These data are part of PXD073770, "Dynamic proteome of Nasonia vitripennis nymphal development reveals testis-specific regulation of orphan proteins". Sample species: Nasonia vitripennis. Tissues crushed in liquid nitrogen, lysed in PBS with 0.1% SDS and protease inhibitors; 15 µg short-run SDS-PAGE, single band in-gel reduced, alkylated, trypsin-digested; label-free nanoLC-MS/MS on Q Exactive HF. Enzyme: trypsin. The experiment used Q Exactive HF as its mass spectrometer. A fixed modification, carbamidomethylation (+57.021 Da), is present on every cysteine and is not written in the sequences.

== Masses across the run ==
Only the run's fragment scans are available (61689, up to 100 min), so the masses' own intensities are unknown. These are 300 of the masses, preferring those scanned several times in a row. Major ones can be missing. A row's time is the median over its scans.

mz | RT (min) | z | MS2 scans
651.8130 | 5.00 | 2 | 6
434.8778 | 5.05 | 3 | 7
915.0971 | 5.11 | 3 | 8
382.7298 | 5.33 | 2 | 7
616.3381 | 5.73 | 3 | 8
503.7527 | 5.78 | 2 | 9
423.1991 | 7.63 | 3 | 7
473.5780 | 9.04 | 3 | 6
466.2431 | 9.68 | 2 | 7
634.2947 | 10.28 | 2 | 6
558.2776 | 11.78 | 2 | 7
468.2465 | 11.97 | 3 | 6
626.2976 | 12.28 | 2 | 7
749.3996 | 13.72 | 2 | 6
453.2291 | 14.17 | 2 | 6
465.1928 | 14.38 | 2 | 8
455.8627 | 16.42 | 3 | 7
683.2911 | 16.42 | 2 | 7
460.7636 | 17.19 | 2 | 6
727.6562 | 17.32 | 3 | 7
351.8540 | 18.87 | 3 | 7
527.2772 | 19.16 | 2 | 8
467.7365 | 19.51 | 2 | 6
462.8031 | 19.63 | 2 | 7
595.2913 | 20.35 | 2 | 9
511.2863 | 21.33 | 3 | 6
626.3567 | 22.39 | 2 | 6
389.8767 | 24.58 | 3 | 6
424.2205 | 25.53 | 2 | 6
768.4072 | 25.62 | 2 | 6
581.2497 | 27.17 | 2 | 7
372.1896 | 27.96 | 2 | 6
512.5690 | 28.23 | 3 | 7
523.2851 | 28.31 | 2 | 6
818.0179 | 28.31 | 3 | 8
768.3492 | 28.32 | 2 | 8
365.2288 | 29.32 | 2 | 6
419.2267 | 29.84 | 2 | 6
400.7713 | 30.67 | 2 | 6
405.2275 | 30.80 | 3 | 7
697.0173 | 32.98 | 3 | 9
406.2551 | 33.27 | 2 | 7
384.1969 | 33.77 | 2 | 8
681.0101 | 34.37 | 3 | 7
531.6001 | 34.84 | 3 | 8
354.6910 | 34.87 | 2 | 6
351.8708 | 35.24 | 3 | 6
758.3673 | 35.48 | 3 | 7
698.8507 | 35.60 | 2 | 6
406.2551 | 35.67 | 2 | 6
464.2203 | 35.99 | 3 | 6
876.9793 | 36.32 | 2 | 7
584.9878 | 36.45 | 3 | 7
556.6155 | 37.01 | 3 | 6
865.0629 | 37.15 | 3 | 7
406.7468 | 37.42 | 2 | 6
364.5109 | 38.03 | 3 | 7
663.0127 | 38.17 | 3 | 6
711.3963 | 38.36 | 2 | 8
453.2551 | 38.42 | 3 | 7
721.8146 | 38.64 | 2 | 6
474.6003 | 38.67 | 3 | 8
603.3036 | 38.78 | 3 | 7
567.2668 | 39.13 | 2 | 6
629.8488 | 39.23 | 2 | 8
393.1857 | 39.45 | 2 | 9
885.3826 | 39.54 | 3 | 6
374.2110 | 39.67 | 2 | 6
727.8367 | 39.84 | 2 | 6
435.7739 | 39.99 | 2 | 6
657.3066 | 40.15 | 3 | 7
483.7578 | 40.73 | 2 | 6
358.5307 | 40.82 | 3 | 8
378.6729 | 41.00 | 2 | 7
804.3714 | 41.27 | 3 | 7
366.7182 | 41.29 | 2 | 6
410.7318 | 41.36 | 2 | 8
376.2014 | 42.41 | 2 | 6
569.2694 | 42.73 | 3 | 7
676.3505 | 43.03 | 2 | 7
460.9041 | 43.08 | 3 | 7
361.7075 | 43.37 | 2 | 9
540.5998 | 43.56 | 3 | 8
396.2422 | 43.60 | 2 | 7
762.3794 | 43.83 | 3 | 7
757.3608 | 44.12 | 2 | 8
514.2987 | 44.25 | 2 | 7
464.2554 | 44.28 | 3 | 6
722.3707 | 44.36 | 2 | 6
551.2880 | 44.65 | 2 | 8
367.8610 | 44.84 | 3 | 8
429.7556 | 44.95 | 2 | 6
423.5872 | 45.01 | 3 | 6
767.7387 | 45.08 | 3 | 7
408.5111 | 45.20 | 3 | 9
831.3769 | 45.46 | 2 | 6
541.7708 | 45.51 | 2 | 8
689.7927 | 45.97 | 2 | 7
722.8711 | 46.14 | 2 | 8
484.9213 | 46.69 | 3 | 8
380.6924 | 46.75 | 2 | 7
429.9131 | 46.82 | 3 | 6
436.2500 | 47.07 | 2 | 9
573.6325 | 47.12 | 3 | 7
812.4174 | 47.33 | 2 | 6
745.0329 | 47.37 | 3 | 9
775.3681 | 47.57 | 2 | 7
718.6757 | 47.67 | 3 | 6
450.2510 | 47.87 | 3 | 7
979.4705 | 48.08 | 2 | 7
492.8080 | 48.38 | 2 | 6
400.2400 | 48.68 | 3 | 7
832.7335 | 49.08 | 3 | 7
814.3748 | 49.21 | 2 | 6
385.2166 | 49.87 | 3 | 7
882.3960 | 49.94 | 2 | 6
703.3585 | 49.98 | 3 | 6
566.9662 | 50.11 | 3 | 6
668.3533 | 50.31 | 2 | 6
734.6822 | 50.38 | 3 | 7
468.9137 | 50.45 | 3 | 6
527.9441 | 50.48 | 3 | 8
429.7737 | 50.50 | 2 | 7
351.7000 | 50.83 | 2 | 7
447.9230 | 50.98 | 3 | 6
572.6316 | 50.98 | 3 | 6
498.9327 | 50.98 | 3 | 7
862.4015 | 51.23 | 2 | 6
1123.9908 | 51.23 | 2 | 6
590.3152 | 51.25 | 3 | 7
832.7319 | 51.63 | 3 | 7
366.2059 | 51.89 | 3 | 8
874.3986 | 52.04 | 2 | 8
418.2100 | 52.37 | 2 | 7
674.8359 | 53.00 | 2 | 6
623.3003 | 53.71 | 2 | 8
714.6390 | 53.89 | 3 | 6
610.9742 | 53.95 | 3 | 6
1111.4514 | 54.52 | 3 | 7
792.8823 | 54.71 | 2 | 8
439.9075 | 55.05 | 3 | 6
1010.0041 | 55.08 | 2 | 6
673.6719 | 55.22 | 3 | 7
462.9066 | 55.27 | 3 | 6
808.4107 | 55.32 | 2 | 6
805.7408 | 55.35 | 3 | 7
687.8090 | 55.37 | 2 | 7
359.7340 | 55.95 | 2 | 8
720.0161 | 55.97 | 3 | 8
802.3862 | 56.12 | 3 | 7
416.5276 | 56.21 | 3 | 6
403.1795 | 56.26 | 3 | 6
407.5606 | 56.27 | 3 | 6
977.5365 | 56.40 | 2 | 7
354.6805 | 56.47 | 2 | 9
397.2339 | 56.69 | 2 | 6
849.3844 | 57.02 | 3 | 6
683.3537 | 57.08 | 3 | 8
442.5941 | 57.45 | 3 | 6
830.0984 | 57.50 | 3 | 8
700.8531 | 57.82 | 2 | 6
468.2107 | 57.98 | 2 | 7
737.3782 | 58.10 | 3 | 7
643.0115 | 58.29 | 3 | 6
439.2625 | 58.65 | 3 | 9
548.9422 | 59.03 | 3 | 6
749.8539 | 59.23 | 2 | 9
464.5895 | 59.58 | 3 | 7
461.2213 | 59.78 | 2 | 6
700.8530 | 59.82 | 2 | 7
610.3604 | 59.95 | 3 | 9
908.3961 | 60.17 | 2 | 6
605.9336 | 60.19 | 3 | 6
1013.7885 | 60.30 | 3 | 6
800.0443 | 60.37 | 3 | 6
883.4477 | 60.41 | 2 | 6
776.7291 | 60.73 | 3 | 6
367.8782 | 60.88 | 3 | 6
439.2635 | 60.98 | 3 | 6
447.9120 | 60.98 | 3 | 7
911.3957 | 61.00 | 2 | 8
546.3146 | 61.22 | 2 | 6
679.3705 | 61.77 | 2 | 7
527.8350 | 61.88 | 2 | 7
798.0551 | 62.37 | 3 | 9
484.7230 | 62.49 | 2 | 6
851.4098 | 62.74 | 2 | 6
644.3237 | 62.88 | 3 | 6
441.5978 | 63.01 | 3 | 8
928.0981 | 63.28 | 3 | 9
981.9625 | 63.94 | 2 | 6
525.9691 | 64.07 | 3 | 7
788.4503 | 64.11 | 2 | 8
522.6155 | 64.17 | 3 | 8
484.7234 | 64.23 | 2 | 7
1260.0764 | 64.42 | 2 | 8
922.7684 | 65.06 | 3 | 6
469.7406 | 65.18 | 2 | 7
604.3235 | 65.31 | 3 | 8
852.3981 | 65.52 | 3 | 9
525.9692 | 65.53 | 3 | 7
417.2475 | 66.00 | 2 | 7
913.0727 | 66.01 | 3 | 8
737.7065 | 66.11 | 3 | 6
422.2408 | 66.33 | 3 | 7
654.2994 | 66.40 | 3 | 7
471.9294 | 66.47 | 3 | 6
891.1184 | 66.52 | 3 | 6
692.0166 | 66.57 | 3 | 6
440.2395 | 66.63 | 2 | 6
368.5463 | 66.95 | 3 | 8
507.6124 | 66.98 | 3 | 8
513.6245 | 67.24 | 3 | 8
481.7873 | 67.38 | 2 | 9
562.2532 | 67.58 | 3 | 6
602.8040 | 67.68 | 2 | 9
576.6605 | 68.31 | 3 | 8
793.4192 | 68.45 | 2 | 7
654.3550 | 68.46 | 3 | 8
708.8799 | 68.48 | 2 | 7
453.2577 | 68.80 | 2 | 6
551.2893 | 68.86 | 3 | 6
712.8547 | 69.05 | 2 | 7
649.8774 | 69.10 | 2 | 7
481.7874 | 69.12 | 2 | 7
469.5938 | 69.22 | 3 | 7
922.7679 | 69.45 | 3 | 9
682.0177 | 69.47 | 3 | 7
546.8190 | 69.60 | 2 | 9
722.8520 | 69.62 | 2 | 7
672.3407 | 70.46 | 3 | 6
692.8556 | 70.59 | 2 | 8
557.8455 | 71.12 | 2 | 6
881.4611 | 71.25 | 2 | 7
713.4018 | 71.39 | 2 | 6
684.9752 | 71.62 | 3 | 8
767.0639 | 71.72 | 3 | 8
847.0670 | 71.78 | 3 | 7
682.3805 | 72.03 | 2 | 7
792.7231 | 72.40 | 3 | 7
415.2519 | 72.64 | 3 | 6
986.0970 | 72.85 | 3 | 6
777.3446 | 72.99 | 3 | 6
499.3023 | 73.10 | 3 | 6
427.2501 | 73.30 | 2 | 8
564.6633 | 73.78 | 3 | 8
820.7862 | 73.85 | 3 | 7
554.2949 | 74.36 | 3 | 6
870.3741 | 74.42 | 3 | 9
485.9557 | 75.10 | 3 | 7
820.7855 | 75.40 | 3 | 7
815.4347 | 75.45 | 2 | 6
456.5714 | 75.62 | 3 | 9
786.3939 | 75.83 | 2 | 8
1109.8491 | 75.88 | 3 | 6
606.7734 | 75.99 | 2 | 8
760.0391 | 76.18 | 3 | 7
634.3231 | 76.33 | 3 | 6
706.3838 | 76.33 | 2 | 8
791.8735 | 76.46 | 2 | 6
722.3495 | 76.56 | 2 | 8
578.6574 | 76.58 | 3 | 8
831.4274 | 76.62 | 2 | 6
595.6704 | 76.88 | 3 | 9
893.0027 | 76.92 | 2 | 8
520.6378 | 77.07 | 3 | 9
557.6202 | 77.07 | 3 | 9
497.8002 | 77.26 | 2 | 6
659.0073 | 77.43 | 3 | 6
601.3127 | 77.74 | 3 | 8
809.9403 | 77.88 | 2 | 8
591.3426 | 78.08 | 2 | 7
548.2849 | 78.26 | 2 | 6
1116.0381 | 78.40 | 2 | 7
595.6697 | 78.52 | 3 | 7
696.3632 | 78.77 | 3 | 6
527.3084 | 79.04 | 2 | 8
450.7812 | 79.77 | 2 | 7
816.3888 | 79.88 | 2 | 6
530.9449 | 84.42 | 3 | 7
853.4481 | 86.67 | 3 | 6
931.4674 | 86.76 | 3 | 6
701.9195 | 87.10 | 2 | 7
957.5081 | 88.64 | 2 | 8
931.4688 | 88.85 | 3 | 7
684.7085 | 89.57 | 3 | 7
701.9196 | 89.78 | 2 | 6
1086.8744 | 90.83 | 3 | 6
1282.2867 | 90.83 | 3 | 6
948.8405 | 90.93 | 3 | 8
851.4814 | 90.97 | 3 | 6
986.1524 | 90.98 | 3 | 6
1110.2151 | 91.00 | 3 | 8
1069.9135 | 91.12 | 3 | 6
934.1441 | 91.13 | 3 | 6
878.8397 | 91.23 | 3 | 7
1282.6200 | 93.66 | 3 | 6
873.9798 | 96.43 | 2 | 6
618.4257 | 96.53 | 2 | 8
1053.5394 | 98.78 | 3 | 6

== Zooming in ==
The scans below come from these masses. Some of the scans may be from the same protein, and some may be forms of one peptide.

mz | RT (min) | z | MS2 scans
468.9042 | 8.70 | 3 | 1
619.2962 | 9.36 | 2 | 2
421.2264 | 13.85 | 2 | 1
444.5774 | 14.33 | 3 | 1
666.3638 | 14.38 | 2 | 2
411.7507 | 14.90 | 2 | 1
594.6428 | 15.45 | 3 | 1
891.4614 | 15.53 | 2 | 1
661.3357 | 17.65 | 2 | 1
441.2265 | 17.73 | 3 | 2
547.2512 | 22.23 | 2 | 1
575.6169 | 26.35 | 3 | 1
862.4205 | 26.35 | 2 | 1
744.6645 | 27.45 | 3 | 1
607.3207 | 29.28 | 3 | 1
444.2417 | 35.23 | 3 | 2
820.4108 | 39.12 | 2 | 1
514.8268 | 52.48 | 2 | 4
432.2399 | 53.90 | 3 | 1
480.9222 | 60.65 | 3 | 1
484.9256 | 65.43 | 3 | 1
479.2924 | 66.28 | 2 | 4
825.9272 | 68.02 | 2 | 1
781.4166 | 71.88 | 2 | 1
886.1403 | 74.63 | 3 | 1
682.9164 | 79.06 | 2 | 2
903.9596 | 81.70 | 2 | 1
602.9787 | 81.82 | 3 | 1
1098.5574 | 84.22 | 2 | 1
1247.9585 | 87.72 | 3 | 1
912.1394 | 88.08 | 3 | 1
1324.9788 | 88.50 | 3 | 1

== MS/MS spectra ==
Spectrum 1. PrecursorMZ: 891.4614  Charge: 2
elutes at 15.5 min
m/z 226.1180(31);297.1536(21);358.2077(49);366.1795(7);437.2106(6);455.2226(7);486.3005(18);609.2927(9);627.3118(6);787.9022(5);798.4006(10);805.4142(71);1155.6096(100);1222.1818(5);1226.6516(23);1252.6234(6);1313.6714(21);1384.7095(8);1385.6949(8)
Proposed peptide: TAPQASAPGSNSQVKPGGK
Assignment confidence: 0.90
Source protein: MOG interacting and ectopic P-granules protein 1 (A0A7M7H6R2)
Peak assignments: 226.1180 [internal PQ], 297.1536 [internal APQ], 358.2077 [y4+], 455.2226 [internal PQASA], 486.3005 [y5+], 609.2927 [b7-H2O+], 627.3118 [b7+], 805.4142 [y17++], 1155.6096 [y12+], 1226.6516 [y13+], 1313.6714 [y14+], 1384.7095 [y15+]

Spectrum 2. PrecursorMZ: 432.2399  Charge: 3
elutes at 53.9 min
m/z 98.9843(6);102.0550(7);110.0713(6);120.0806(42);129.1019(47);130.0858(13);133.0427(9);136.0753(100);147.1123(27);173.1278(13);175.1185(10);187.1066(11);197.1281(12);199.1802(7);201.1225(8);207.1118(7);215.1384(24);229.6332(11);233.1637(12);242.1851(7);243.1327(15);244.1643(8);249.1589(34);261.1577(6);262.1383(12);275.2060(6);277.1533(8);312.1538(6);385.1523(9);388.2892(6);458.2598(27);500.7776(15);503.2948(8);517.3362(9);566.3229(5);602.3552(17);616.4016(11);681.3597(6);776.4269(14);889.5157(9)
Proposed peptide: YLELCVELKK
Assignment confidence: 0.99
Source protein: Eukaryotic translation initiation factor 3 subunit A (100116055, A0A7M7GFH7)
Peak assignments: 102.0550 [immonium E], 129.1019 [y1-H2O+], 130.0858 [y1-NH3+], 133.0427 [immonium C(cam)], 136.0753 [immonium Y], 147.1123 [y1+], 215.1384 [internal LE-CO], 242.1851 [internal LK], 243.1327 [internal LE], 249.1589 [a2+], 275.2060 [y2+], 277.1533 [b2+], 388.2892 [y3+], 500.7776 [y8-H2O++], 517.3362 [y4+], 566.3229 [y9++], 616.4016 [y5+], 776.4269 [y6+], 889.5157 [y7+]

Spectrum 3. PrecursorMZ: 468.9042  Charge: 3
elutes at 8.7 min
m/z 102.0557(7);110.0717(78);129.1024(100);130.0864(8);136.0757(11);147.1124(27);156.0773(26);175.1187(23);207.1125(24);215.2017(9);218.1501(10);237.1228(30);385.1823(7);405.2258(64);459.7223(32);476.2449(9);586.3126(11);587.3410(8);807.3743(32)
Proposed peptide: unassigned

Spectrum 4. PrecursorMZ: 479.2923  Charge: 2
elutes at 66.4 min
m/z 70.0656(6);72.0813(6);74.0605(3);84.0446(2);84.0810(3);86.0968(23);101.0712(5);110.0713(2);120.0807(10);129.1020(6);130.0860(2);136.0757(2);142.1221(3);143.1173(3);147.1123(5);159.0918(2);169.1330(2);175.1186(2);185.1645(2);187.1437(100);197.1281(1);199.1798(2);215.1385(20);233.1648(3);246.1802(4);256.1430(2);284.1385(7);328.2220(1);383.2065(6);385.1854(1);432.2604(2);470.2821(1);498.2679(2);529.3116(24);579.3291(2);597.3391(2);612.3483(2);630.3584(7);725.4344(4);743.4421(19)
Proposed peptide: TILTPWVK
Assignment confidence: 0.99
Source protein: Eukaryotic translation initiation factor 3 subunit A (100116055, A0A7M7GFH7)
Peak assignments: 70.0656 [immonium P], 72.0813 [immonium V], 74.0605 [a1+], 84.0810 [immonium K-NH3], 86.0968 [immonium L/I], 129.1020 [y1-H2O+], 130.0860 [y1-NH3+], 147.1123 [y1+], 159.0918 [immonium W], 187.1437 [a2+], 197.1281 [b2-H2O+], 215.1385 [b2+], 246.1802 [y2+], 256.1430 [internal PW-CO], 284.1385 [internal PW], 328.2220 [b3+], 383.2065 [internal PWV], 385.1854 [internal TPW], 432.2604 [y3+], 470.2821 [precursor-H2O++], 498.2679 [internal LTPW], 529.3116 [y4+], 612.3483 [y5-H2O+], 630.3584 [y5+], 725.4344 [y6-H2O+], 743.4421 [y6+]

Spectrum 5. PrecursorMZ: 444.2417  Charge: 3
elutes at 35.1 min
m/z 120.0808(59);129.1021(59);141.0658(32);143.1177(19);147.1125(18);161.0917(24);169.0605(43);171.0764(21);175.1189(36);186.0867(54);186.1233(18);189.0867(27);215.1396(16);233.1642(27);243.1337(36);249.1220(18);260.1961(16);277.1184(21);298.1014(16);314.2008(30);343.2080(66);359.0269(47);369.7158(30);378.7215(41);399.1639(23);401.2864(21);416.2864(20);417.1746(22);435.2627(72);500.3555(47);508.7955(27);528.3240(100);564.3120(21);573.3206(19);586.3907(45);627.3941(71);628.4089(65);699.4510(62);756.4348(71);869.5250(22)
Proposed peptide: ANEFIEVGKPAR
Assignment confidence: 0.99
Source protein: Eukaryotic translation initiation factor 3 subunit A (100116055, A0A7M7GFH7)
Peak assignments: 120.0808 [immonium F], 169.0605 [b2-NH3+], 175.1189 [y1+], 186.0867 [b2+], 186.1233 [internal GK], 215.1396 [internal IE-CO], 243.1337 [internal IE], 249.1220 [internal EF-CO], 277.1184 [internal EF], 298.1014 [b3-NH3+], 314.2008 [y6++], 343.2080 [y3+], 369.7158 [y7-H2O++], 378.7215 [y7++], 435.2627 [y8++], 508.7955 [y9++], 528.3240 [y5+], 564.3120 [y10-H2O++], 573.3206 [y10++], 627.3941 [y6+], 756.4348 [y7+], 869.5250 [y8+]

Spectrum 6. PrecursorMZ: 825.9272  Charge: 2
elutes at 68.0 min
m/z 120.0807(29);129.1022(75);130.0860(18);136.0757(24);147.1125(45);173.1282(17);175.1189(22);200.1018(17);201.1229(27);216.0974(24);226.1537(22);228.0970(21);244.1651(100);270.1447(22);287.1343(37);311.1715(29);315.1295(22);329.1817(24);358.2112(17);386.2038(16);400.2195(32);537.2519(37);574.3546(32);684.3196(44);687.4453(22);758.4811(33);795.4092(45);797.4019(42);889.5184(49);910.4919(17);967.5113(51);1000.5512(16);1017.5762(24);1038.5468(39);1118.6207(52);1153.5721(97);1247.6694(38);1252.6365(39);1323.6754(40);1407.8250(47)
Proposed peptide: GSTSAETQMAINSLIK
Assignment confidence: 0.90
Source protein: MOG interacting and ectopic P-granules protein 1 (A0A7M7H6R2)
Peak assignments: 129.1022 [y1-H2O+], 130.0860 [y1-NH3+], 147.1125 [y1+], 228.0970 [b3-H2O+], 315.1295 [b4-H2O+], 386.2038 [internal AINS], 574.3546 [y5+], 687.4453 [y6+], 758.4811 [y7+], 797.4019 [y15++], 889.5184 [y8+], 1000.5512 [y9-NH3+], 1017.5762 [y9+], 1118.6207 [y10+], 1247.6694 [y11+]
Probably co-isolated: ISQAVDAGIIFSTDSK [z=2] - 201.1229 [b2+], 329.1817 [b3+], 400.2195 [b4+], 537.2519 [y5+], 684.3196 [y6+], 910.4919 [y8+], 967.5113 [y9+], 1038.5468 [y10+], 1153.5721 [y11+], 1252.6365 [y12+], 1323.6754 [y13+]

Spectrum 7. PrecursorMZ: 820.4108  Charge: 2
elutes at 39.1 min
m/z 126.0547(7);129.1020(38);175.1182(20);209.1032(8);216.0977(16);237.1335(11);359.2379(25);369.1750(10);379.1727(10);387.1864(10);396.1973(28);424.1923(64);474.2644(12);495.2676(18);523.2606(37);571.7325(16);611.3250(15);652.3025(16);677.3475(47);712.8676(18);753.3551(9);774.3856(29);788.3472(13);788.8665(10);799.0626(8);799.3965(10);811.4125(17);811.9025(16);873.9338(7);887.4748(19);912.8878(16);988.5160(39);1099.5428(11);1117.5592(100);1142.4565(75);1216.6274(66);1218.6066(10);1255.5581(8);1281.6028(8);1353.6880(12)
Proposed peptide: TNAHVETLYHDIAR
Assignment confidence: 0.99
Source protein: Eukaryotic translation initiation factor 3 subunit A (100116055, A0A7M7GFH7)
Peak assignments: 175.1182 [y1+], 209.1032 [internal AH], 216.0977 [b2+], 237.1335 [internal HV], 359.2379 [y3+], 396.1973 [a4+], 424.1923 [b4+], 474.2644 [y4+], 495.2676 [a5+], 523.2606 [b5+], 611.3250 [y5+], 652.3025 [b6+], 677.3475 [y11++], 712.8676 [y12++], 753.3551 [b7+], 774.3856 [y6+], 811.4125 [precursor-H2O++], 811.9025 [precursor-NH3++], 887.4748 [y7+], 988.5160 [y8+], 1099.5428 [y9-H2O+], 1117.5592 [y9+], 1216.6274 [y10+], 1353.6880 [y11+]

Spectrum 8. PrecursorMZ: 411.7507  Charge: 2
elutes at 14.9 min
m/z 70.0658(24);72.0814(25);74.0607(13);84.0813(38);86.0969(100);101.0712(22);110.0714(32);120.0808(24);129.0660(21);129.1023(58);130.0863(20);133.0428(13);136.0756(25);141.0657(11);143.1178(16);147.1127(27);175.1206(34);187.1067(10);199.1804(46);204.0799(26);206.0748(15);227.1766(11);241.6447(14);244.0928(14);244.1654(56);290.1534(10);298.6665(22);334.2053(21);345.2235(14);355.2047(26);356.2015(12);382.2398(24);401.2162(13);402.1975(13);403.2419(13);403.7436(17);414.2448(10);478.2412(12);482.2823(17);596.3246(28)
Proposed peptide: LLNHVAR
Assignment confidence: 0.98
Source protein: MOG interacting and ectopic P-granules protein 1 (A0A7M7H6R2)
Peak assignments: 72.0814 [immonium V], 86.0969 [immonium L/I], 110.0714 [immonium H], 175.1206 [y1+], 199.1804 [a2+], 227.1766 [b2+], 241.6447 [y4++], 290.1534 [y5-NH3++], 298.6665 [y5++], 345.2235 [y3+], 355.2047 [y6++], 482.2823 [y4+], 596.3246 [y5+]

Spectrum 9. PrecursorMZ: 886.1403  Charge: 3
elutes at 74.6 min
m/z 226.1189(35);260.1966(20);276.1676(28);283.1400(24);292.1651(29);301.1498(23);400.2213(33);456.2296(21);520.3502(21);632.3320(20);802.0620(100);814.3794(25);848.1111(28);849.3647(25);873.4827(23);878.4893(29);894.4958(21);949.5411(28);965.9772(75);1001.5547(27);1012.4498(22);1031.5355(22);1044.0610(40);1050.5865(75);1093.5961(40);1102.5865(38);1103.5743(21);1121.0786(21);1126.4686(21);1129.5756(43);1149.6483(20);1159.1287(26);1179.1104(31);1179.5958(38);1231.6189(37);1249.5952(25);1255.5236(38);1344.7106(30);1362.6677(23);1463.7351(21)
Proposed peptide: LPQMVSNVSLNKLETQQLNLETR with an M+1 precursor
Assignment confidence: 0.75
Other contenders: LPQ[+0.9840]MVSNVSLNKLETQQLNLETR [0.10]
Either deamidation, or the instrument picked a heavier isotope.
Source protein: Eukaryotic translation initiation factor 3 subunit A (100116055, A0A7M7GFH7)
Peak assignments, taking the likeliest candidate: 276.1676 [y2+], 283.1400 [internal VSN-H2O], 301.1498 [internal VSN], 400.2213 [internal VSNV], 456.2296 [internal PQMV], 632.3320 [y5+], 873.4827 [y7+], 1001.5547 [y8+], 1044.0610 [y18++], 1093.5961 [y19++], 1102.5865 [y9+], 1159.1287 [y20++], 1231.6189 [y10+], 1344.7106 [y11+]

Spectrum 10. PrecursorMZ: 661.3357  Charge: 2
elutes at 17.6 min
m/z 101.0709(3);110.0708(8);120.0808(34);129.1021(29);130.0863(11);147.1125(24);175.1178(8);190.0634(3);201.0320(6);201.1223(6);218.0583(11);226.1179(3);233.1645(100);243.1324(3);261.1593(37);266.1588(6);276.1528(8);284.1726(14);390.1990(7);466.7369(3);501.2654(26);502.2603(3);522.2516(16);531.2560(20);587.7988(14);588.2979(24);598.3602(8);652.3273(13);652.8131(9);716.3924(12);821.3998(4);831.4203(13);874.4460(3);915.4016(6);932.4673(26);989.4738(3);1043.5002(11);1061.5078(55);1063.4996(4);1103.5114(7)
Proposed peptide: FIETDKSPQEK
Assignment confidence: 0.99
Source protein: Eukaryotic translation initiation factor 3 subunit A (100116055, A0A7M7GFH7)
Peak assignments: 101.0709 [immonium Q], 120.0808 [immonium F], 129.1021 [y1-H2O+], 130.0863 [y1-NH3+], 147.1125 [y1+], 226.1179 [internal PQ], 233.1645 [a2+], 243.1324 [internal IE], 261.1593 [b2+], 276.1528 [y2+], 390.1990 [b3+], 466.7369 [y8++], 501.2654 [y4+], 522.2516 [y9-H2O++], 531.2560 [y9++], 587.7988 [y10++], 588.2979 [y5+], 652.3273 [precursor-H2O++], 716.3924 [y6+], 821.3998 [b7+], 831.4203 [y7+], 932.4673 [y8+], 1043.5002 [y9-H2O+], 1061.5078 [y9+]

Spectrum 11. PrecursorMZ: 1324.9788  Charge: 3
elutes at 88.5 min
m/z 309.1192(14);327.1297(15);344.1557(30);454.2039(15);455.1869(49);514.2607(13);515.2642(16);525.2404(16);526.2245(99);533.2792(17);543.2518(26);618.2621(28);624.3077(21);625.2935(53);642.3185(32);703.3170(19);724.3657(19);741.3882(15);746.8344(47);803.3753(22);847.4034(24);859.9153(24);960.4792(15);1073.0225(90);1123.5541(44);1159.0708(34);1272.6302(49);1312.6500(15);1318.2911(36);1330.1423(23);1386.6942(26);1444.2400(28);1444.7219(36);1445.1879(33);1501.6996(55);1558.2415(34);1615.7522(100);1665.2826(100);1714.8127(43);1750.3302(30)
Proposed peptide: QSQQAVVDIDDLDNLATPESILLSAVSGEDAQDRSDR with an M+2 precursor
Assignment confidence: 0.99
Source protein: Eukaryotic translation initiation factor 3 subunit A (100116055, A0A7M7GFH7)
Peak assignments: 327.1297 [b3-NH3+], 344.1557 [b3+], 454.2039 [b4-H2O+], 455.1869 [b4-NH3+], 515.2642 [y4-H2O+], 525.2404 [b5-H2O+], 526.2245 [b5-NH3+], 533.2792 [y4+], 543.2518 [b5+], 618.2621 [y11++], 624.3077 [b6-H2O+], 625.2935 [b6-NH3+], 642.3185 [b6+], 703.3170 [y13++], 724.3657 [b7-NH3+], 741.3882 [b7+], 746.8344 [y14++], 803.3753 [y15++], 847.4034 [y7+], 859.9153 [y16++], 1073.0225 [y20++], 1123.5541 [y21++], 1159.0708 [y22++], 1272.6302 [y24++], 1312.6500 [b12+], 1318.2911 [precursor-H2O+++], 1330.1423 [y25++], 1386.6942 [y26++], 1501.6996 [y28++], 1558.2415 [y29++], 1615.7522 [y30++], 1665.2826 [y31++], 1714.8127 [y32++], 1750.3302 [y33++]

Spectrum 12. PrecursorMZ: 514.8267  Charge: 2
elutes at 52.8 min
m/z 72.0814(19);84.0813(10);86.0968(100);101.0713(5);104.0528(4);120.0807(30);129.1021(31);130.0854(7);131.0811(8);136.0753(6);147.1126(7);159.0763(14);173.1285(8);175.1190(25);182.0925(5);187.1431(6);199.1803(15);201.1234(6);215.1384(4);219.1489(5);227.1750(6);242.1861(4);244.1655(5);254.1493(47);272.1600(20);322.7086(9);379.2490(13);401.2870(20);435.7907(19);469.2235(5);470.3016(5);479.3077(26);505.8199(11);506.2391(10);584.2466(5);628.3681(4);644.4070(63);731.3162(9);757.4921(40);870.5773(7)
Proposed peptide: ASLLKDIIR
Assignment confidence: 0.99
Source protein: Eukaryotic translation initiation factor 3 subunit A (100116055, A0A7M7GFH7)
Peak assignments: 84.0813 [immonium K-NH3], 86.0968 [immonium L/I], 131.0811 [a2+], 159.0763 [b2+], 173.1285 [internal SL-CO], 175.1190 [y1+], 199.1803 [internal LL-CO], 201.1234 [internal SL], 227.1750 [internal LL], 242.1861 [internal LK], 244.1655 [a3+], 254.1493 [b3-H2O+], 272.1600 [b3+], 322.7086 [y5++], 379.2490 [y6++], 401.2870 [y3+], 435.7907 [y7++], 470.3016 [y8-H2O++], 479.3077 [y8++], 505.8199 [precursor-H2O++], 628.3681 [b6+], 644.4070 [y5+], 757.4921 [y6+], 870.5773 [y7+]

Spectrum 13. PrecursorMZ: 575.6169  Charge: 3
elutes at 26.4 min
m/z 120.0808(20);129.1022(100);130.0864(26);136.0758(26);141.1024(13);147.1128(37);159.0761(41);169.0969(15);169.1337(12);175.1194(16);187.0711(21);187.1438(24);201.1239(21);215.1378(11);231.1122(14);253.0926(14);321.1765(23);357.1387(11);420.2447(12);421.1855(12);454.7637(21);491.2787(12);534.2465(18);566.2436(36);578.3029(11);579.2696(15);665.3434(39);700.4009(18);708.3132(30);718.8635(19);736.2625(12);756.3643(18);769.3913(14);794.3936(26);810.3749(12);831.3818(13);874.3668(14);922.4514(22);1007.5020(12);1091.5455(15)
Proposed peptide: DATSVDKNVESSAVSSK with an M+1 precursor
Assignment confidence: 0.99
Source protein: MOG interacting and ectopic P-granules protein 1 (A0A7M7H6R2)
Peak assignments: 129.1022 [y1-H2O+], 130.0864 [y1-NH3+], 147.1128 [y1+], 159.0761 [a2+], 187.0711 [b2+], 321.1765 [y3+], 357.1387 [b4-H2O+], 420.2447 [y4+], 491.2787 [y5+], 665.3434 [y7+], 718.8635 [y14++], 769.3913 [y15++], 794.3936 [y8+], 831.3818 [b8+], 1007.5020 [y10+]

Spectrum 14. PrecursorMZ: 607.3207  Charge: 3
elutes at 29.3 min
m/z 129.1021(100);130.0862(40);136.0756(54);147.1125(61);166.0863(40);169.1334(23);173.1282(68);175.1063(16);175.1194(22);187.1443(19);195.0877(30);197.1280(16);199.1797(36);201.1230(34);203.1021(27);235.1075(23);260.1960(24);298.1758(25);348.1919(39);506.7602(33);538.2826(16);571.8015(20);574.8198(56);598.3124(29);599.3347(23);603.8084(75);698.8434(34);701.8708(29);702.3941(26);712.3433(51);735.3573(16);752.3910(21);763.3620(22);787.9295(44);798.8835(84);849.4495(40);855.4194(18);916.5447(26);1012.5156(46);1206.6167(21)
Proposed peptide: TTITPVPM[+15.9949]KGTTLNSNK with an M+1 precursor
Assignment confidence: 0.85
Other contenders: something else [0.15]
Source protein: MOG interacting and ectopic P-granules protein 1 (A0A7M7H6R2)
Peak assignments: 129.1021 [y1-H2O+], 130.0862 [y1-NH3+], 147.1125 [y1+], 166.0863 [y3-NH3++], 175.1063 [a2+], 203.1021 [b2+], 298.1758 [b3-H2O+], 348.1919 [y3+], 603.8084 [y11++], 701.8708 [y13++], 752.3910 [y14++], 1206.6167 [y11+]

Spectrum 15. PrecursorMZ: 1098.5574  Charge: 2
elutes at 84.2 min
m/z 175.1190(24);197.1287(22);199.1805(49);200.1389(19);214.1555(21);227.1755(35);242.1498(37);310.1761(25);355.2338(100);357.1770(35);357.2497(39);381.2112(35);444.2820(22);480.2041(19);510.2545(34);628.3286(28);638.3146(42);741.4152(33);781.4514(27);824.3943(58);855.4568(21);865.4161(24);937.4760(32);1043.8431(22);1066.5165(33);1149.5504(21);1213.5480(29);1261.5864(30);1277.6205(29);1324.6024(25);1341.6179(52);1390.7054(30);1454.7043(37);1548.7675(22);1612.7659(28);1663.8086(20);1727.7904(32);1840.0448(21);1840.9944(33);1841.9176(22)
Proposed peptide: LIQLDSAIQM[+15.9949]ELWQEAYK with an M+1 precursor
Assignment confidence: 0.99
Source protein: Eukaryotic translation initiation factor 3 subunit A (100116055, A0A7M7GFH7)
Peak assignments: 199.1805 [a2+], 214.1555 [internal IQ-CO], 227.1755 [b2+], 242.1498 [internal IQ], 310.1761 [y2+], 355.2338 [b3+], 357.1770 [internal QLD], 381.2112 [y3+], 510.2545 [y4+], 638.3146 [y5+], 741.4152 [b7+], 824.3943 [y6+], 937.4760 [y7+], 1066.5165 [y8+], 1149.5504 [y9-CH4SO+], 1213.5480 [y9+], 1277.6205 [y10-CH4SO+], 1324.6024 [y10-NH3+], 1341.6179 [y10+], 1390.7054 [y11-CH4SO+], 1454.7043 [y11+], 1548.7675 [y13-CH4SO+], 1612.7659 [y13+], 1727.7904 [y14+]

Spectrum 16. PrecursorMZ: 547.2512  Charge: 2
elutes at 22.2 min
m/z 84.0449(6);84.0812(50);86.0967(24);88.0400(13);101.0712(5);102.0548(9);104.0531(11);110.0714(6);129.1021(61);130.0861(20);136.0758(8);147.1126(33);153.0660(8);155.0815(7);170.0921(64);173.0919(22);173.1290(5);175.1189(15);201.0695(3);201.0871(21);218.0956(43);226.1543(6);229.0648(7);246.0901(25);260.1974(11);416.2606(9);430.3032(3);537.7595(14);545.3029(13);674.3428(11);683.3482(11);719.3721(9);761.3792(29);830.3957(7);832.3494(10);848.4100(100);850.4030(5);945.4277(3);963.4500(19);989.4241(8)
Proposed peptide: NMSSEELQR
Assignment confidence: 0.99
Source protein: Eukaryotic translation initiation factor 3 subunit A (100116055, A0A7M7GFH7)
Peak assignments: 84.0449 [immonium E-H2O], 86.0967 [immonium L/I], 101.0712 [immonium Q], 102.0548 [immonium E], 104.0531 [immonium M], 175.1189 [y1+], 218.0956 [a2+], 229.0648 [b2-NH3+], 246.0901 [b2+], 416.2606 [y3+], 545.3029 [y4+], 674.3428 [y5+], 761.3792 [y6+], 830.3957 [y7-H2O+], 848.4100 [y7+]
Probably co-isolated: KDECEGLLK [z=2] - 147.1126 [y1+], 260.1974 [y2+], 430.3032 [y4+], 719.3721 [y6+], 832.3494 [b7+], 945.4277 [b8+]

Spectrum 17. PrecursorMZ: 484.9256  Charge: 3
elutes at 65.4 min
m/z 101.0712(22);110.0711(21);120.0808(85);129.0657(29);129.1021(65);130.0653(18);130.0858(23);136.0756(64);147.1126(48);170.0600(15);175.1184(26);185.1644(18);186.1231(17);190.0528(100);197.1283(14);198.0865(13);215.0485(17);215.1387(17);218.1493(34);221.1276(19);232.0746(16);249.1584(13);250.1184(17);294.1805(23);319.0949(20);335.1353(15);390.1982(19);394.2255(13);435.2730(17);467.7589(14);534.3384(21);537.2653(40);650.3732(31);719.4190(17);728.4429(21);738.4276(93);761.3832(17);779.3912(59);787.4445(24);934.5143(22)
Proposed peptide: AGNYLFHTAALFK
Assignment confidence: 0.90
Source protein: Eukaryotic translation initiation factor 3 subunit A (100116055, A0A7M7GFH7)
Peak assignments: 101.0712 [a2+], 110.0711 [immonium H], 120.0808 [immonium F], 129.0657 [b2+], 129.1021 [y1-H2O+], 130.0858 [y1-NH3+], 136.0756 [immonium Y], 147.1126 [y1+], 294.1805 [y2+], 335.1353 [internal GNY], 394.2255 [y7++], 467.7589 [y8++], 787.4445 [y7+], 934.5143 [y8+]

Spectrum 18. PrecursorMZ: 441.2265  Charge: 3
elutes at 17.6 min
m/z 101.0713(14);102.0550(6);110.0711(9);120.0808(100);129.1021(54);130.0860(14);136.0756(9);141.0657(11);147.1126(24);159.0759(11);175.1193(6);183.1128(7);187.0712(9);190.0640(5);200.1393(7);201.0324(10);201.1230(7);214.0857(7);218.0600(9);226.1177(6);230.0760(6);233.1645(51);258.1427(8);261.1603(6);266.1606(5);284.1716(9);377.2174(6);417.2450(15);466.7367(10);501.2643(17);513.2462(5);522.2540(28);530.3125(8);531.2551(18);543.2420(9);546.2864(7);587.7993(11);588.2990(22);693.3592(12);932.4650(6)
The same neutral mass as scan 10, at another charge and at about the same time. Shared peaks include that scan's b2+, y1+, y4+, y5+, y8+, y8++, y9++ and y10++.
Proposed peptide: FIETDKSPQEK
Assignment confidence: 0.99
Source protein: Eukaryotic translation initiation factor 3 subunit A (100116055, A0A7M7GFH7)
Peak assignments: 101.0713 [immonium Q], 102.0550 [immonium E], 120.0808 [immonium F], 129.1021 [y1-H2O+], 130.0860 [y1-NH3+], 147.1126 [y1+], 226.1177 [internal PQ], 233.1645 [a2+], 258.1427 [y2-H2O+], 261.1603 [b2+], 466.7367 [y8++], 501.2643 [y4+], 522.2540 [y9-H2O++], 531.2551 [y9++], 587.7993 [y10++], 588.2990 [y5+], 932.4650 [y8+]

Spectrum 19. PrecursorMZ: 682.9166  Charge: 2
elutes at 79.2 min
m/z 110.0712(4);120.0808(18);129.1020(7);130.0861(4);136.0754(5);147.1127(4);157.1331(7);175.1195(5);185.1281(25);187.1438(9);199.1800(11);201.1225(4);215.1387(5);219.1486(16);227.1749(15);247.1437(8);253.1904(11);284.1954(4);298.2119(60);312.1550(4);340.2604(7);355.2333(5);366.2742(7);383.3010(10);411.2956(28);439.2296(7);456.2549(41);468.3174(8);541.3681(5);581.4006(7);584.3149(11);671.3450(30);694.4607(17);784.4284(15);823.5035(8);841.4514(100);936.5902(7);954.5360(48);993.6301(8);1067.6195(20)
Proposed peptide: LAILLGLSQPPSR
Assignment confidence: 0.99
Source protein: Eukaryotic translation initiation factor 3 subunit A (100116055, A0A7M7GFH7)
Peak assignments: 157.1331 [a2+], 175.1195 [y1+], 185.1281 [b2+], 199.1800 [internal IL-CO], 201.1225 [internal LS], 227.1749 [internal IL], 284.1954 [internal LLG], 298.2119 [b3+], 340.2604 [internal ILL], 383.3010 [a4+], 411.2956 [b4+], 439.2296 [y4-NH3+], 456.2549 [y4+], 581.4006 [b6+], 584.3149 [y5+], 671.3450 [y6+], 784.4284 [y7+], 841.4514 [y8+], 954.5360 [y9+], 1067.6195 [y10+]

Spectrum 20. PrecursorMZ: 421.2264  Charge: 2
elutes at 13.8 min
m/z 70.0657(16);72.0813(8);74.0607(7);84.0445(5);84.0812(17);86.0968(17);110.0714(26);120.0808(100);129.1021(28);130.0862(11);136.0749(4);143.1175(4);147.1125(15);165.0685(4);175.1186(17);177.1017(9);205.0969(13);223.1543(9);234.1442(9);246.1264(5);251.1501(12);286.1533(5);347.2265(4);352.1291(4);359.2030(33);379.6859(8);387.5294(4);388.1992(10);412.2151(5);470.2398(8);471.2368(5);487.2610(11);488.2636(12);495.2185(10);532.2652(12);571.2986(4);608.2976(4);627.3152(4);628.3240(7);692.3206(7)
Proposed peptide: HLEDISK
Assignment confidence: 0.99
Source protein: Eukaryotic translation initiation factor 3 subunit A (100116055, A0A7M7GFH7)
Peak assignments: 84.0445 [immonium E-H2O], 84.0812 [immonium K-NH3], 86.0968 [immonium L/I], 110.0714 [immonium H], 129.1021 [y1-H2O+], 130.0862 [y1-NH3+], 147.1125 [y1+], 223.1543 [a2+], 234.1442 [y2+], 251.1501 [b2+], 347.2265 [y3+], 412.2151 [precursor-H2O++], 495.2185 [b4+], 608.2976 [b5+]

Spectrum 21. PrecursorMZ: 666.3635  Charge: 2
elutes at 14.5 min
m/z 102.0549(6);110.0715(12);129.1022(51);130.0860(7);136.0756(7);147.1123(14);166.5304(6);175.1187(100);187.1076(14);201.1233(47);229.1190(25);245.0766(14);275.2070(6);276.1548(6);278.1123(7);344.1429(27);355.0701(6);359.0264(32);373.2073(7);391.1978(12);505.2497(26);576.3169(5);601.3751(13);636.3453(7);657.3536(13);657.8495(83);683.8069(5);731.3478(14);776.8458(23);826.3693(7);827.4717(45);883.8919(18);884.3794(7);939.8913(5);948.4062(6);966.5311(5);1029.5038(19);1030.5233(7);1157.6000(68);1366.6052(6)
Proposed peptide: YGQRPENALKR
Assignment confidence: 0.90
Source protein: Eukaryotic translation initiation factor 3 subunit A (100116055, A0A7M7GFH7)
Peak assignments: 102.0549 [immonium E], 136.0756 [immonium Y], 175.1187 [y1+], 505.2497 [b4+], 576.3169 [y10-NH3++], 601.3751 [y5+], 657.3536 [precursor-H2O++], 657.8495 [precursor-NH3++], 731.3478 [b6+], 827.4717 [y7+], 966.5311 [y8-NH3+], 1029.5038 [b9+], 1157.6000 [b10+]

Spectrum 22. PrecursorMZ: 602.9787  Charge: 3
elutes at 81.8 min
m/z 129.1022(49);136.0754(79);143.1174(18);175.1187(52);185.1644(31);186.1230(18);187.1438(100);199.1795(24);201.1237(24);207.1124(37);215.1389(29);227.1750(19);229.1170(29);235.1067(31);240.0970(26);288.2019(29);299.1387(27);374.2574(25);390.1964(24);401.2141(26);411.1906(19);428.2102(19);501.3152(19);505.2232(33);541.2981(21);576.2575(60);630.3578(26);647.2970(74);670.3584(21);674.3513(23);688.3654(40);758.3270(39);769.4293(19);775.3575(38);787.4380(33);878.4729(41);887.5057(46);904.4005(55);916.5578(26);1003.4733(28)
Proposed peptide: NMFQSVNVGSLENVIR
Assignment confidence: 0.90
Source protein: Eukaryotic translation initiation factor 3 subunit A (100116055, A0A7M7GFH7)
Peak assignments: 175.1187 [y1+], 288.2019 [y2+], 501.3152 [y4+], 630.3578 [y5+], 887.5057 [y8+]

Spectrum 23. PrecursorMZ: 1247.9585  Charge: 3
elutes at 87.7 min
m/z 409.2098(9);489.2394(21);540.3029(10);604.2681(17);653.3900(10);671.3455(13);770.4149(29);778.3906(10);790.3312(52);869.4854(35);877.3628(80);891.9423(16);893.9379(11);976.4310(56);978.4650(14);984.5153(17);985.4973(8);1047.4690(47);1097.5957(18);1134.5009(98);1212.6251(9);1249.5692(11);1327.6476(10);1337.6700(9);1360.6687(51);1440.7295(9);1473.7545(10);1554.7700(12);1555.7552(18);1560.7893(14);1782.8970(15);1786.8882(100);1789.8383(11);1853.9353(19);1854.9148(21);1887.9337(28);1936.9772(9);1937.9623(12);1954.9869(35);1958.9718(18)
Proposed peptide: KQSQQAVVDIDDLDNLATPESILLSAVSGEDAQDR with an M+1 precursor
Assignment confidence: 0.99
Source protein: Eukaryotic translation initiation factor 3 subunit A (100116055, A0A7M7GFH7)
Peak assignments: 489.2394 [y4+], 540.3029 [b10-H2O++], 604.2681 [y5+], 653.3900 [internal PESILL], 671.3455 [b6+], 770.4149 [b7+], 778.3906 [b14++], 790.3312 [y7+], 869.4854 [b8+], 877.3628 [y8+], 891.9423 [b16++], 893.9379 [y17++], 976.4310 [y9+], 984.5153 [b9+], 1047.4690 [y10+], 1097.5957 [b10+], 1134.5009 [y11+], 1212.6251 [b11+], 1327.6476 [b12+], 1360.6687 [y13+], 1440.7295 [b13+], 1473.7545 [y14+], 1555.7552 [b14+], 1560.7893 [y15+], 1782.8970 [b16+], 1786.8882 [y17+], 1853.9353 [b17+], 1887.9337 [y18+], 1936.9772 [b18-H2O+], 1937.9623 [b18-NH3+], 1954.9869 [b18+], 1958.9718 [y19+]

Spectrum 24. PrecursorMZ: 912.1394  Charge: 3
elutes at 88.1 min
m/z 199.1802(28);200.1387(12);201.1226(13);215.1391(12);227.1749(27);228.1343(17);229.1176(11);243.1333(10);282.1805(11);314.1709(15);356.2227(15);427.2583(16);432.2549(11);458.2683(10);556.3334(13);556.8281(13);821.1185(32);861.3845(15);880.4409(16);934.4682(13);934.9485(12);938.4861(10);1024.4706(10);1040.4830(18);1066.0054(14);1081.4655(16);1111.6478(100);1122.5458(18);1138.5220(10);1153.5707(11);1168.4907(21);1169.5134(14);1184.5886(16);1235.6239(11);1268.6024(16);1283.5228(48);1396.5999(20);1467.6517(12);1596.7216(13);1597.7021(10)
Proposed peptide: not identified

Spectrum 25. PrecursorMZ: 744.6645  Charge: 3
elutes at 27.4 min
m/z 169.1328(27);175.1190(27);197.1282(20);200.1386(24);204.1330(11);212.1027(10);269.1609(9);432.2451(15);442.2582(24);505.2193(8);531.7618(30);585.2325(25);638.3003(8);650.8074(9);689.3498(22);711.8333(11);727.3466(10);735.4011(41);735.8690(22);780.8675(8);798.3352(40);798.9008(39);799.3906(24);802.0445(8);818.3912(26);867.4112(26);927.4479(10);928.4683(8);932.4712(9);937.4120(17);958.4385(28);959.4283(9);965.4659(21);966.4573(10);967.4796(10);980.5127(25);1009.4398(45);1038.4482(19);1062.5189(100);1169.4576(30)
Proposed peptide: GPAFHQCPNCPFEDNQKGK with an M+1 precursor
Assignment confidence: 0.90
Source protein: MOG interacting and ectopic P-granules protein 1 (A0A7M7H6R2)
Peak assignments: 204.1330 [y2+], 212.1027 [internal PN], 505.2193 [b9++], 531.7618 [y9++], 585.2325 [b10++], 638.3003 [b6+], 689.3498 [y6+], 798.3352 [b7+], 818.3912 [y7+], 965.4659 [y8+], 1009.4398 [b9+], 1062.5189 [y9+], 1169.4576 [b10+]

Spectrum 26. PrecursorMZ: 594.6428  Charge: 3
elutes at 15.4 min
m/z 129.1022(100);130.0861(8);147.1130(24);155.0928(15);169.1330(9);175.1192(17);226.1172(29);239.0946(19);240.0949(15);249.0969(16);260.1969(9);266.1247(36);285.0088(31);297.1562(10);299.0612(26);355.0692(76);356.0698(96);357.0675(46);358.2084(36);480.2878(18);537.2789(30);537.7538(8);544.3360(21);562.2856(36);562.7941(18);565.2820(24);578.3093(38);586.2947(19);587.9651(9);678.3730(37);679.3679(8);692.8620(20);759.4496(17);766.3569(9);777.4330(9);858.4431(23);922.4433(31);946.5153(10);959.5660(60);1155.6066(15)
Proposed peptide: TAPQASAPGSNSQVKPGGK
Assignment confidence: 0.60
Other contenders: something else [0.40]
Source protein: MOG interacting and ectopic P-granules protein 1 (A0A7M7H6R2), if the peptide is right
Peak assignments: 129.1022 [y1-H2O+], 130.0861 [y1-NH3+], 147.1130 [y1+], 358.2084 [y4+], 537.2789 [y17+++], 578.3093 [y12++], 692.8620 [y15++], 1155.6066 [y12+]

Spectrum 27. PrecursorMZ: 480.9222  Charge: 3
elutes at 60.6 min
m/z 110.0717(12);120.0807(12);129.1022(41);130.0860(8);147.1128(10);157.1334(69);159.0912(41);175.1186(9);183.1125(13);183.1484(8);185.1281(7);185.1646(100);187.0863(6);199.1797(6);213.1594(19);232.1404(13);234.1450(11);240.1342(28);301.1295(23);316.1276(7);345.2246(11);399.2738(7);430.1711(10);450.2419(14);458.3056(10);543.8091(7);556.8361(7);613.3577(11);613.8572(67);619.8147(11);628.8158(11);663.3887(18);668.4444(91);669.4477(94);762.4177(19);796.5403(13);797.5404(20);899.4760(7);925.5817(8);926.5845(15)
Proposed peptide: AIEDIHGLMNLSK
Assignment confidence: 0.90
Source protein: Eukaryotic translation initiation factor 3 subunit A (100116055, A0A7M7GFH7)
Peak assignments: 110.0717 [immonium H], 129.1022 [y1-H2O+], 130.0860 [y1-NH3+], 147.1128 [y1+], 157.1334 [a2+], 185.1281 [b2+], 234.1450 [y2+], 450.2419 [y8++], 619.8147 [y11-H2O++], 628.8158 [y11++], 762.4177 [y7+], 899.4760 [y8+]
Probably co-isolated: LVGGWEKPIIIGR [z=3] - 175.1186 [y1+], 213.1594 [b2+], 232.1404 [y2+], 345.2246 [y3+], 458.3056 [y4+], 668.4444 [y6+], 796.5403 [y7+], 925.5817 [y8+]

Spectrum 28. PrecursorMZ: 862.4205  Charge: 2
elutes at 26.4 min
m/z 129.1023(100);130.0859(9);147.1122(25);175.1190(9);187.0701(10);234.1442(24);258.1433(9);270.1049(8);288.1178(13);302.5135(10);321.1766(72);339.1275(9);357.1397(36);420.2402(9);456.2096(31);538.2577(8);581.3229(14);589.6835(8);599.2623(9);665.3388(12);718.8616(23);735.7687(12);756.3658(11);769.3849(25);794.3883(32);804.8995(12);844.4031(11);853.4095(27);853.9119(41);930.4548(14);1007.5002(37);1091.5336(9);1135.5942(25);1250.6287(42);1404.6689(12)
Proposed peptide: DATSVDKNVESSAVSSK
Assignment confidence: 0.99
Source protein: MOG interacting and ectopic P-granules protein 1 (A0A7M7H6R2)
Peak assignments: 129.1023 [y1-H2O+], 130.0859 [y1-NH3+], 147.1122 [y1+], 187.0701 [b2+], 234.1442 [y2+], 258.1433 [internal SAV], 270.1049 [b3-H2O+], 288.1178 [b3+], 321.1766 [y3+], 357.1397 [b4-H2O+], 420.2402 [y4+], 456.2096 [b5-H2O+], 665.3388 [y7+], 718.8616 [y14++], 769.3849 [y15++], 794.3883 [y8+], 804.8995 [y16++], 853.4095 [precursor-H2O++], 853.9119 [precursor-NH3++], 930.4548 [b9+], 1007.5002 [y10+], 1135.5942 [y11+], 1250.6287 [y12+]

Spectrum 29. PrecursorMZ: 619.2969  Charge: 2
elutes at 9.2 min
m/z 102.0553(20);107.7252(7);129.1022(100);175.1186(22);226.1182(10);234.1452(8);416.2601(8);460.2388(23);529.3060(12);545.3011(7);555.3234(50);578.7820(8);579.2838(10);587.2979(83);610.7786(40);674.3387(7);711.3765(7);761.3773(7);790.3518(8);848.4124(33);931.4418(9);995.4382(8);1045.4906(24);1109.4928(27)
Compared with scan 16, the neutral mass is about 144.09 Da heavier. The peaks in common include scan 16's y1+, y3+, y4+, y5+, y6+ and y7+.
Proposed peptide: KNM[+15.9949]SSEELQR
Assignment confidence: 0.99
Source protein: Eukaryotic translation initiation factor 3 subunit A (100116055, A0A7M7GFH7)
Peak assignments: 102.0553 [immonium E], 175.1186 [y1+], 226.1182 [b2-NH3+], 416.2601 [y3+], 545.3011 [y4+], 587.2979 [precursor-CH4SO++], 610.7786 [precursor-NH3++], 674.3387 [y5+], 761.3773 [y6+], 848.4124 [y7+], 931.4418 [y8-CH4SO+], 995.4382 [y8+], 1045.4906 [y9-CH4SO+], 1109.4928 [y9+]

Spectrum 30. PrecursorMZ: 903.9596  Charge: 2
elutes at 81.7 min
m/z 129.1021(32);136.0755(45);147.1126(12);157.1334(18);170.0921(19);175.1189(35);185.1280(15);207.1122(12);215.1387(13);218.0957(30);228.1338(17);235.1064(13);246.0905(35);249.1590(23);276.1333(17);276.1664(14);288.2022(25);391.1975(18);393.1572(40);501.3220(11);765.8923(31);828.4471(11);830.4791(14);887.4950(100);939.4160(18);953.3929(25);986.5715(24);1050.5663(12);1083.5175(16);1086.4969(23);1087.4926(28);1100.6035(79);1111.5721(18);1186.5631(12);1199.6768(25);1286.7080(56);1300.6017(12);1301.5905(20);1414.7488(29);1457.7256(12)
The same neutral mass as scan 22, at another charge and at about the same time. Recurring here: that scan's y1+, y2+, y4+ and y8+.
Proposed peptide: NMFQSVNVGSLENVIR
Assignment confidence: 0.99
Source protein: Eukaryotic translation initiation factor 3 subunit A (100116055, A0A7M7GFH7)
Peak assignments: 175.1189 [y1+], 218.0957 [a2+], 246.0905 [b2+], 276.1333 [internal FQ], 288.2022 [y2+], 393.1572 [b3+], 501.3220 [y4+], 830.4791 [y7+], 887.4950 [y8+], 986.5715 [y9+], 1100.6035 [y10+], 1199.6768 [y11+], 1286.7080 [y12+], 1414.7488 [y13+]

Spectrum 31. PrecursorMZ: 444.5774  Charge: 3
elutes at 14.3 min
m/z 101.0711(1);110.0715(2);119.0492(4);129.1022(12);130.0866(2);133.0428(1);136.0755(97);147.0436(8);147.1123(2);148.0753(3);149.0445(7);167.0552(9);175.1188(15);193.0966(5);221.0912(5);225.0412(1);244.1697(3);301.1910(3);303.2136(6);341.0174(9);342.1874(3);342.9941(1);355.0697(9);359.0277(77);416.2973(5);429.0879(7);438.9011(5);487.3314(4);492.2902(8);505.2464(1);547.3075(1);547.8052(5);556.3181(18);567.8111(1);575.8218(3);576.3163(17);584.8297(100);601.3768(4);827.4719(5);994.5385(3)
The same neutral mass as scan 21, at another charge and at about the same time. The peaks in common include that scan's b4+, y1+, y5+ and y7+.
Proposed peptide: YGQRPENALKR
Assignment confidence: 0.99
Source protein: Eukaryotic translation initiation factor 3 subunit A (100116055, A0A7M7GFH7)
Peak assignments: 101.0711 [immonium Q], 136.0755 [immonium Y], 175.1188 [y1+], 193.0966 [a2+], 221.0912 [b2+], 244.1697 [y4++], 301.1910 [y5++], 303.2136 [y2+], 342.1874 [internal GQR], 416.2973 [y3+], 438.9011 [precursor-NH3+++], 487.3314 [y4+], 492.2902 [y8++], 505.2464 [b4+], 547.8052 [y9-NH3++], 556.3181 [y9++], 575.8218 [y10-H2O++], 576.3163 [y10-NH3++], 584.8297 [y10++], 601.3768 [y5+], 827.4719 [y7+]

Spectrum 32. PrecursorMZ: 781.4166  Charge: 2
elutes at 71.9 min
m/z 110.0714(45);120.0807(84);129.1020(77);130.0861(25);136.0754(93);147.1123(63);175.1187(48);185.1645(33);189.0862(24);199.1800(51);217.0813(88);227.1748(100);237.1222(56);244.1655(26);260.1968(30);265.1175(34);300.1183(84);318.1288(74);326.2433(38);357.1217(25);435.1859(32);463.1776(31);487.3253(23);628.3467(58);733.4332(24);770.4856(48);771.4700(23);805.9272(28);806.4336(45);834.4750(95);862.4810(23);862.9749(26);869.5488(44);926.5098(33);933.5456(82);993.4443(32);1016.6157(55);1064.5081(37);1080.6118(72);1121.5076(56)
Proposed peptide: NLLLGYISSPQNDK
Assignment confidence: 0.60
Other contenders: KLIEDASVTEETVK [0.10]; something else [0.30]
More than one sequence is compatible with the scan.
Source protein: GRIP domain-containing protein (A0A7M7G5U2), if the peptide is right
Peak assignments, taking the likeliest candidate: 129.1020 [y1-H2O+], 130.0861 [y1-NH3+], 136.0754 [immonium Y], 147.1123 [y1+]

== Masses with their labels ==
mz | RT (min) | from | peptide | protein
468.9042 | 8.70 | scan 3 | unassigned | -
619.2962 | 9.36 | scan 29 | KNM[+15.9949]SSEELQR | Eukaryotic translation initiation factor 3 subunit A (A0A7M7GFH7)
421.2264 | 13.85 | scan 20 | HLEDISK | Eukaryotic translation initiation factor 3 subunit A (A0A7M7GFH7)
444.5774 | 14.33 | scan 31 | YGQRPENALKR | Eukaryotic translation initiation factor 3 subunit A (A0A7M7GFH7)
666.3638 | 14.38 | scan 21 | YGQRPENALKR | Eukaryotic translation initiation factor 3 subunit A (A0A7M7GFH7)
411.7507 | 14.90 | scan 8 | LLNHVAR | MOG interacting and ectopic P-granules protein 1 (A0A7M7H6R2)
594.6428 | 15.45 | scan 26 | TAPQASAPGSNSQVKPGGK (uncertain) | MOG interacting and ectopic P-granules protein 1 (A0A7M7H6R2), if the peptide is right
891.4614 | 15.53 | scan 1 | TAPQASAPGSNSQVKPGGK | MOG interacting and ectopic P-granules protein 1 (A0A7M7H6R2)
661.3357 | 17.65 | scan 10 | FIETDKSPQEK | Eukaryotic translation initiation factor 3 subunit A (A0A7M7GFH7)
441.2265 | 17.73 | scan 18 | FIETDKSPQEK | Eukaryotic translation initiation factor 3 subunit A (A0A7M7GFH7)
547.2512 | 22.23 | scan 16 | NMSSEELQR | Eukaryotic translation initiation factor 3 subunit A (A0A7M7GFH7)
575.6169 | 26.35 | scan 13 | DATSVDKNVESSAVSSK with an M+1 precursor | MOG interacting and ectopic P-granules protein 1 (A0A7M7H6R2)
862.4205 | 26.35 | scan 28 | DATSVDKNVESSAVSSK | MOG interacting and ectopic P-granules protein 1 (A0A7M7H6R2)
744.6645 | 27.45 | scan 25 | GPAFHQCPNCPFEDNQKGK with an M+1 precursor | MOG interacting and ectopic P-granules protein 1 (A0A7M7H6R2)
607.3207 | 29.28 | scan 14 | TTITPVPM[+15.9949]KGTTLNSNK with an M+1 precursor | MOG interacting and ectopic P-granules protein 1 (A0A7M7H6R2)
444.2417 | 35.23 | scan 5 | ANEFIEVGKPAR | Eukaryotic translation initiation factor 3 subunit A (A0A7M7GFH7)
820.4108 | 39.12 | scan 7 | TNAHVETLYHDIAR | Eukaryotic translation initiation factor 3 subunit A (A0A7M7GFH7)
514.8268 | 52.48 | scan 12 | ASLLKDIIR | Eukaryotic translation initiation factor 3 subunit A (A0A7M7GFH7)
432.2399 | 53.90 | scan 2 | YLELCVELKK | Eukaryotic translation initiation factor 3 subunit A (A0A7M7GFH7)
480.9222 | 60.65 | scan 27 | AIEDIHGLMNLSK | Eukaryotic translation initiation factor 3 subunit A (A0A7M7GFH7)
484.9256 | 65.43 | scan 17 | AGNYLFHTAALFK | Eukaryotic translation initiation factor 3 subunit A (A0A7M7GFH7)
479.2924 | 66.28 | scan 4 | TILTPWVK | Eukaryotic translation initiation factor 3 subunit A (A0A7M7GFH7)
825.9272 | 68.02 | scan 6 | GSTSAETQMAINSLIK | MOG interacting and ectopic P-granules protein 1 (A0A7M7H6R2)
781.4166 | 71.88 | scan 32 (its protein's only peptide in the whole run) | NLLLGYISSPQNDK (uncertain) | GRIP domain-containing protein (A0A7M7G5U2), if the peptide is right (rests on one peptide)
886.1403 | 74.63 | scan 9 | LPQMVSNVSLNKLETQQLNLETR with an M+1 precursor (uncertain) | Eukaryotic translation initiation factor 3 subunit A (A0A7M7GFH7)
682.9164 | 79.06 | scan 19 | LAILLGLSQPPSR | Eukaryotic translation initiation factor 3 subunit A (A0A7M7GFH7)
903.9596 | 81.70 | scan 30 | NMFQSVNVGSLENVIR | Eukaryotic translation initiation factor 3 subunit A (A0A7M7GFH7)
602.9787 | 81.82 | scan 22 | NMFQSVNVGSLENVIR | Eukaryotic translation initiation factor 3 subunit A (A0A7M7GFH7)
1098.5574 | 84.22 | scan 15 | LIQLDSAIQM[+15.9949]ELWQEAYK with an M+1 precursor | Eukaryotic translation initiation factor 3 subunit A (A0A7M7GFH7)
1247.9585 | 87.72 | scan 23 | KQSQQAVVDIDDLDNLATPESILLSAVSGEDAQDR with an M+1 precursor | Eukaryotic translation initiation factor 3 subunit A (A0A7M7GFH7)
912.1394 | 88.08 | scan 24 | unassigned | -
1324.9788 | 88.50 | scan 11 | QSQQAVVDIDDLDNLATPESILLSAVSGEDAQDRSDR with an M+2 precursor | Eukaryotic translation initiation factor 3 subunit A (A0A7M7GFH7)

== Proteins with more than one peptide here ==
- Scans 1, 6, 8, 13, 14, 25 and 28: 6 peptides of MOG interacting and ectopic P-granules protein 1 (A0A7M7H6R2). These scans cover residues 119-135, 407-423, 602-617, 695-713, 921-939 and 1035-1041 of its 1133 residues. Scan 26 may belong here too.
- Scans 2, 4, 5, 7, 9, 10, 11, 12, 15, 16, 17, 18, 19, 20, 21, 22, 23, 27, 29, 30 and 31: 18 peptides of Eukaryotic translation initiation factor 3 subunit A (100116055, A0A7M7GFH7). These scans cover residues 4-26, 56-65, 78-93, 108-153, 168-181, 206-266, 288-300, 310-319, 343-353 and 357-378 of its 1083 residues.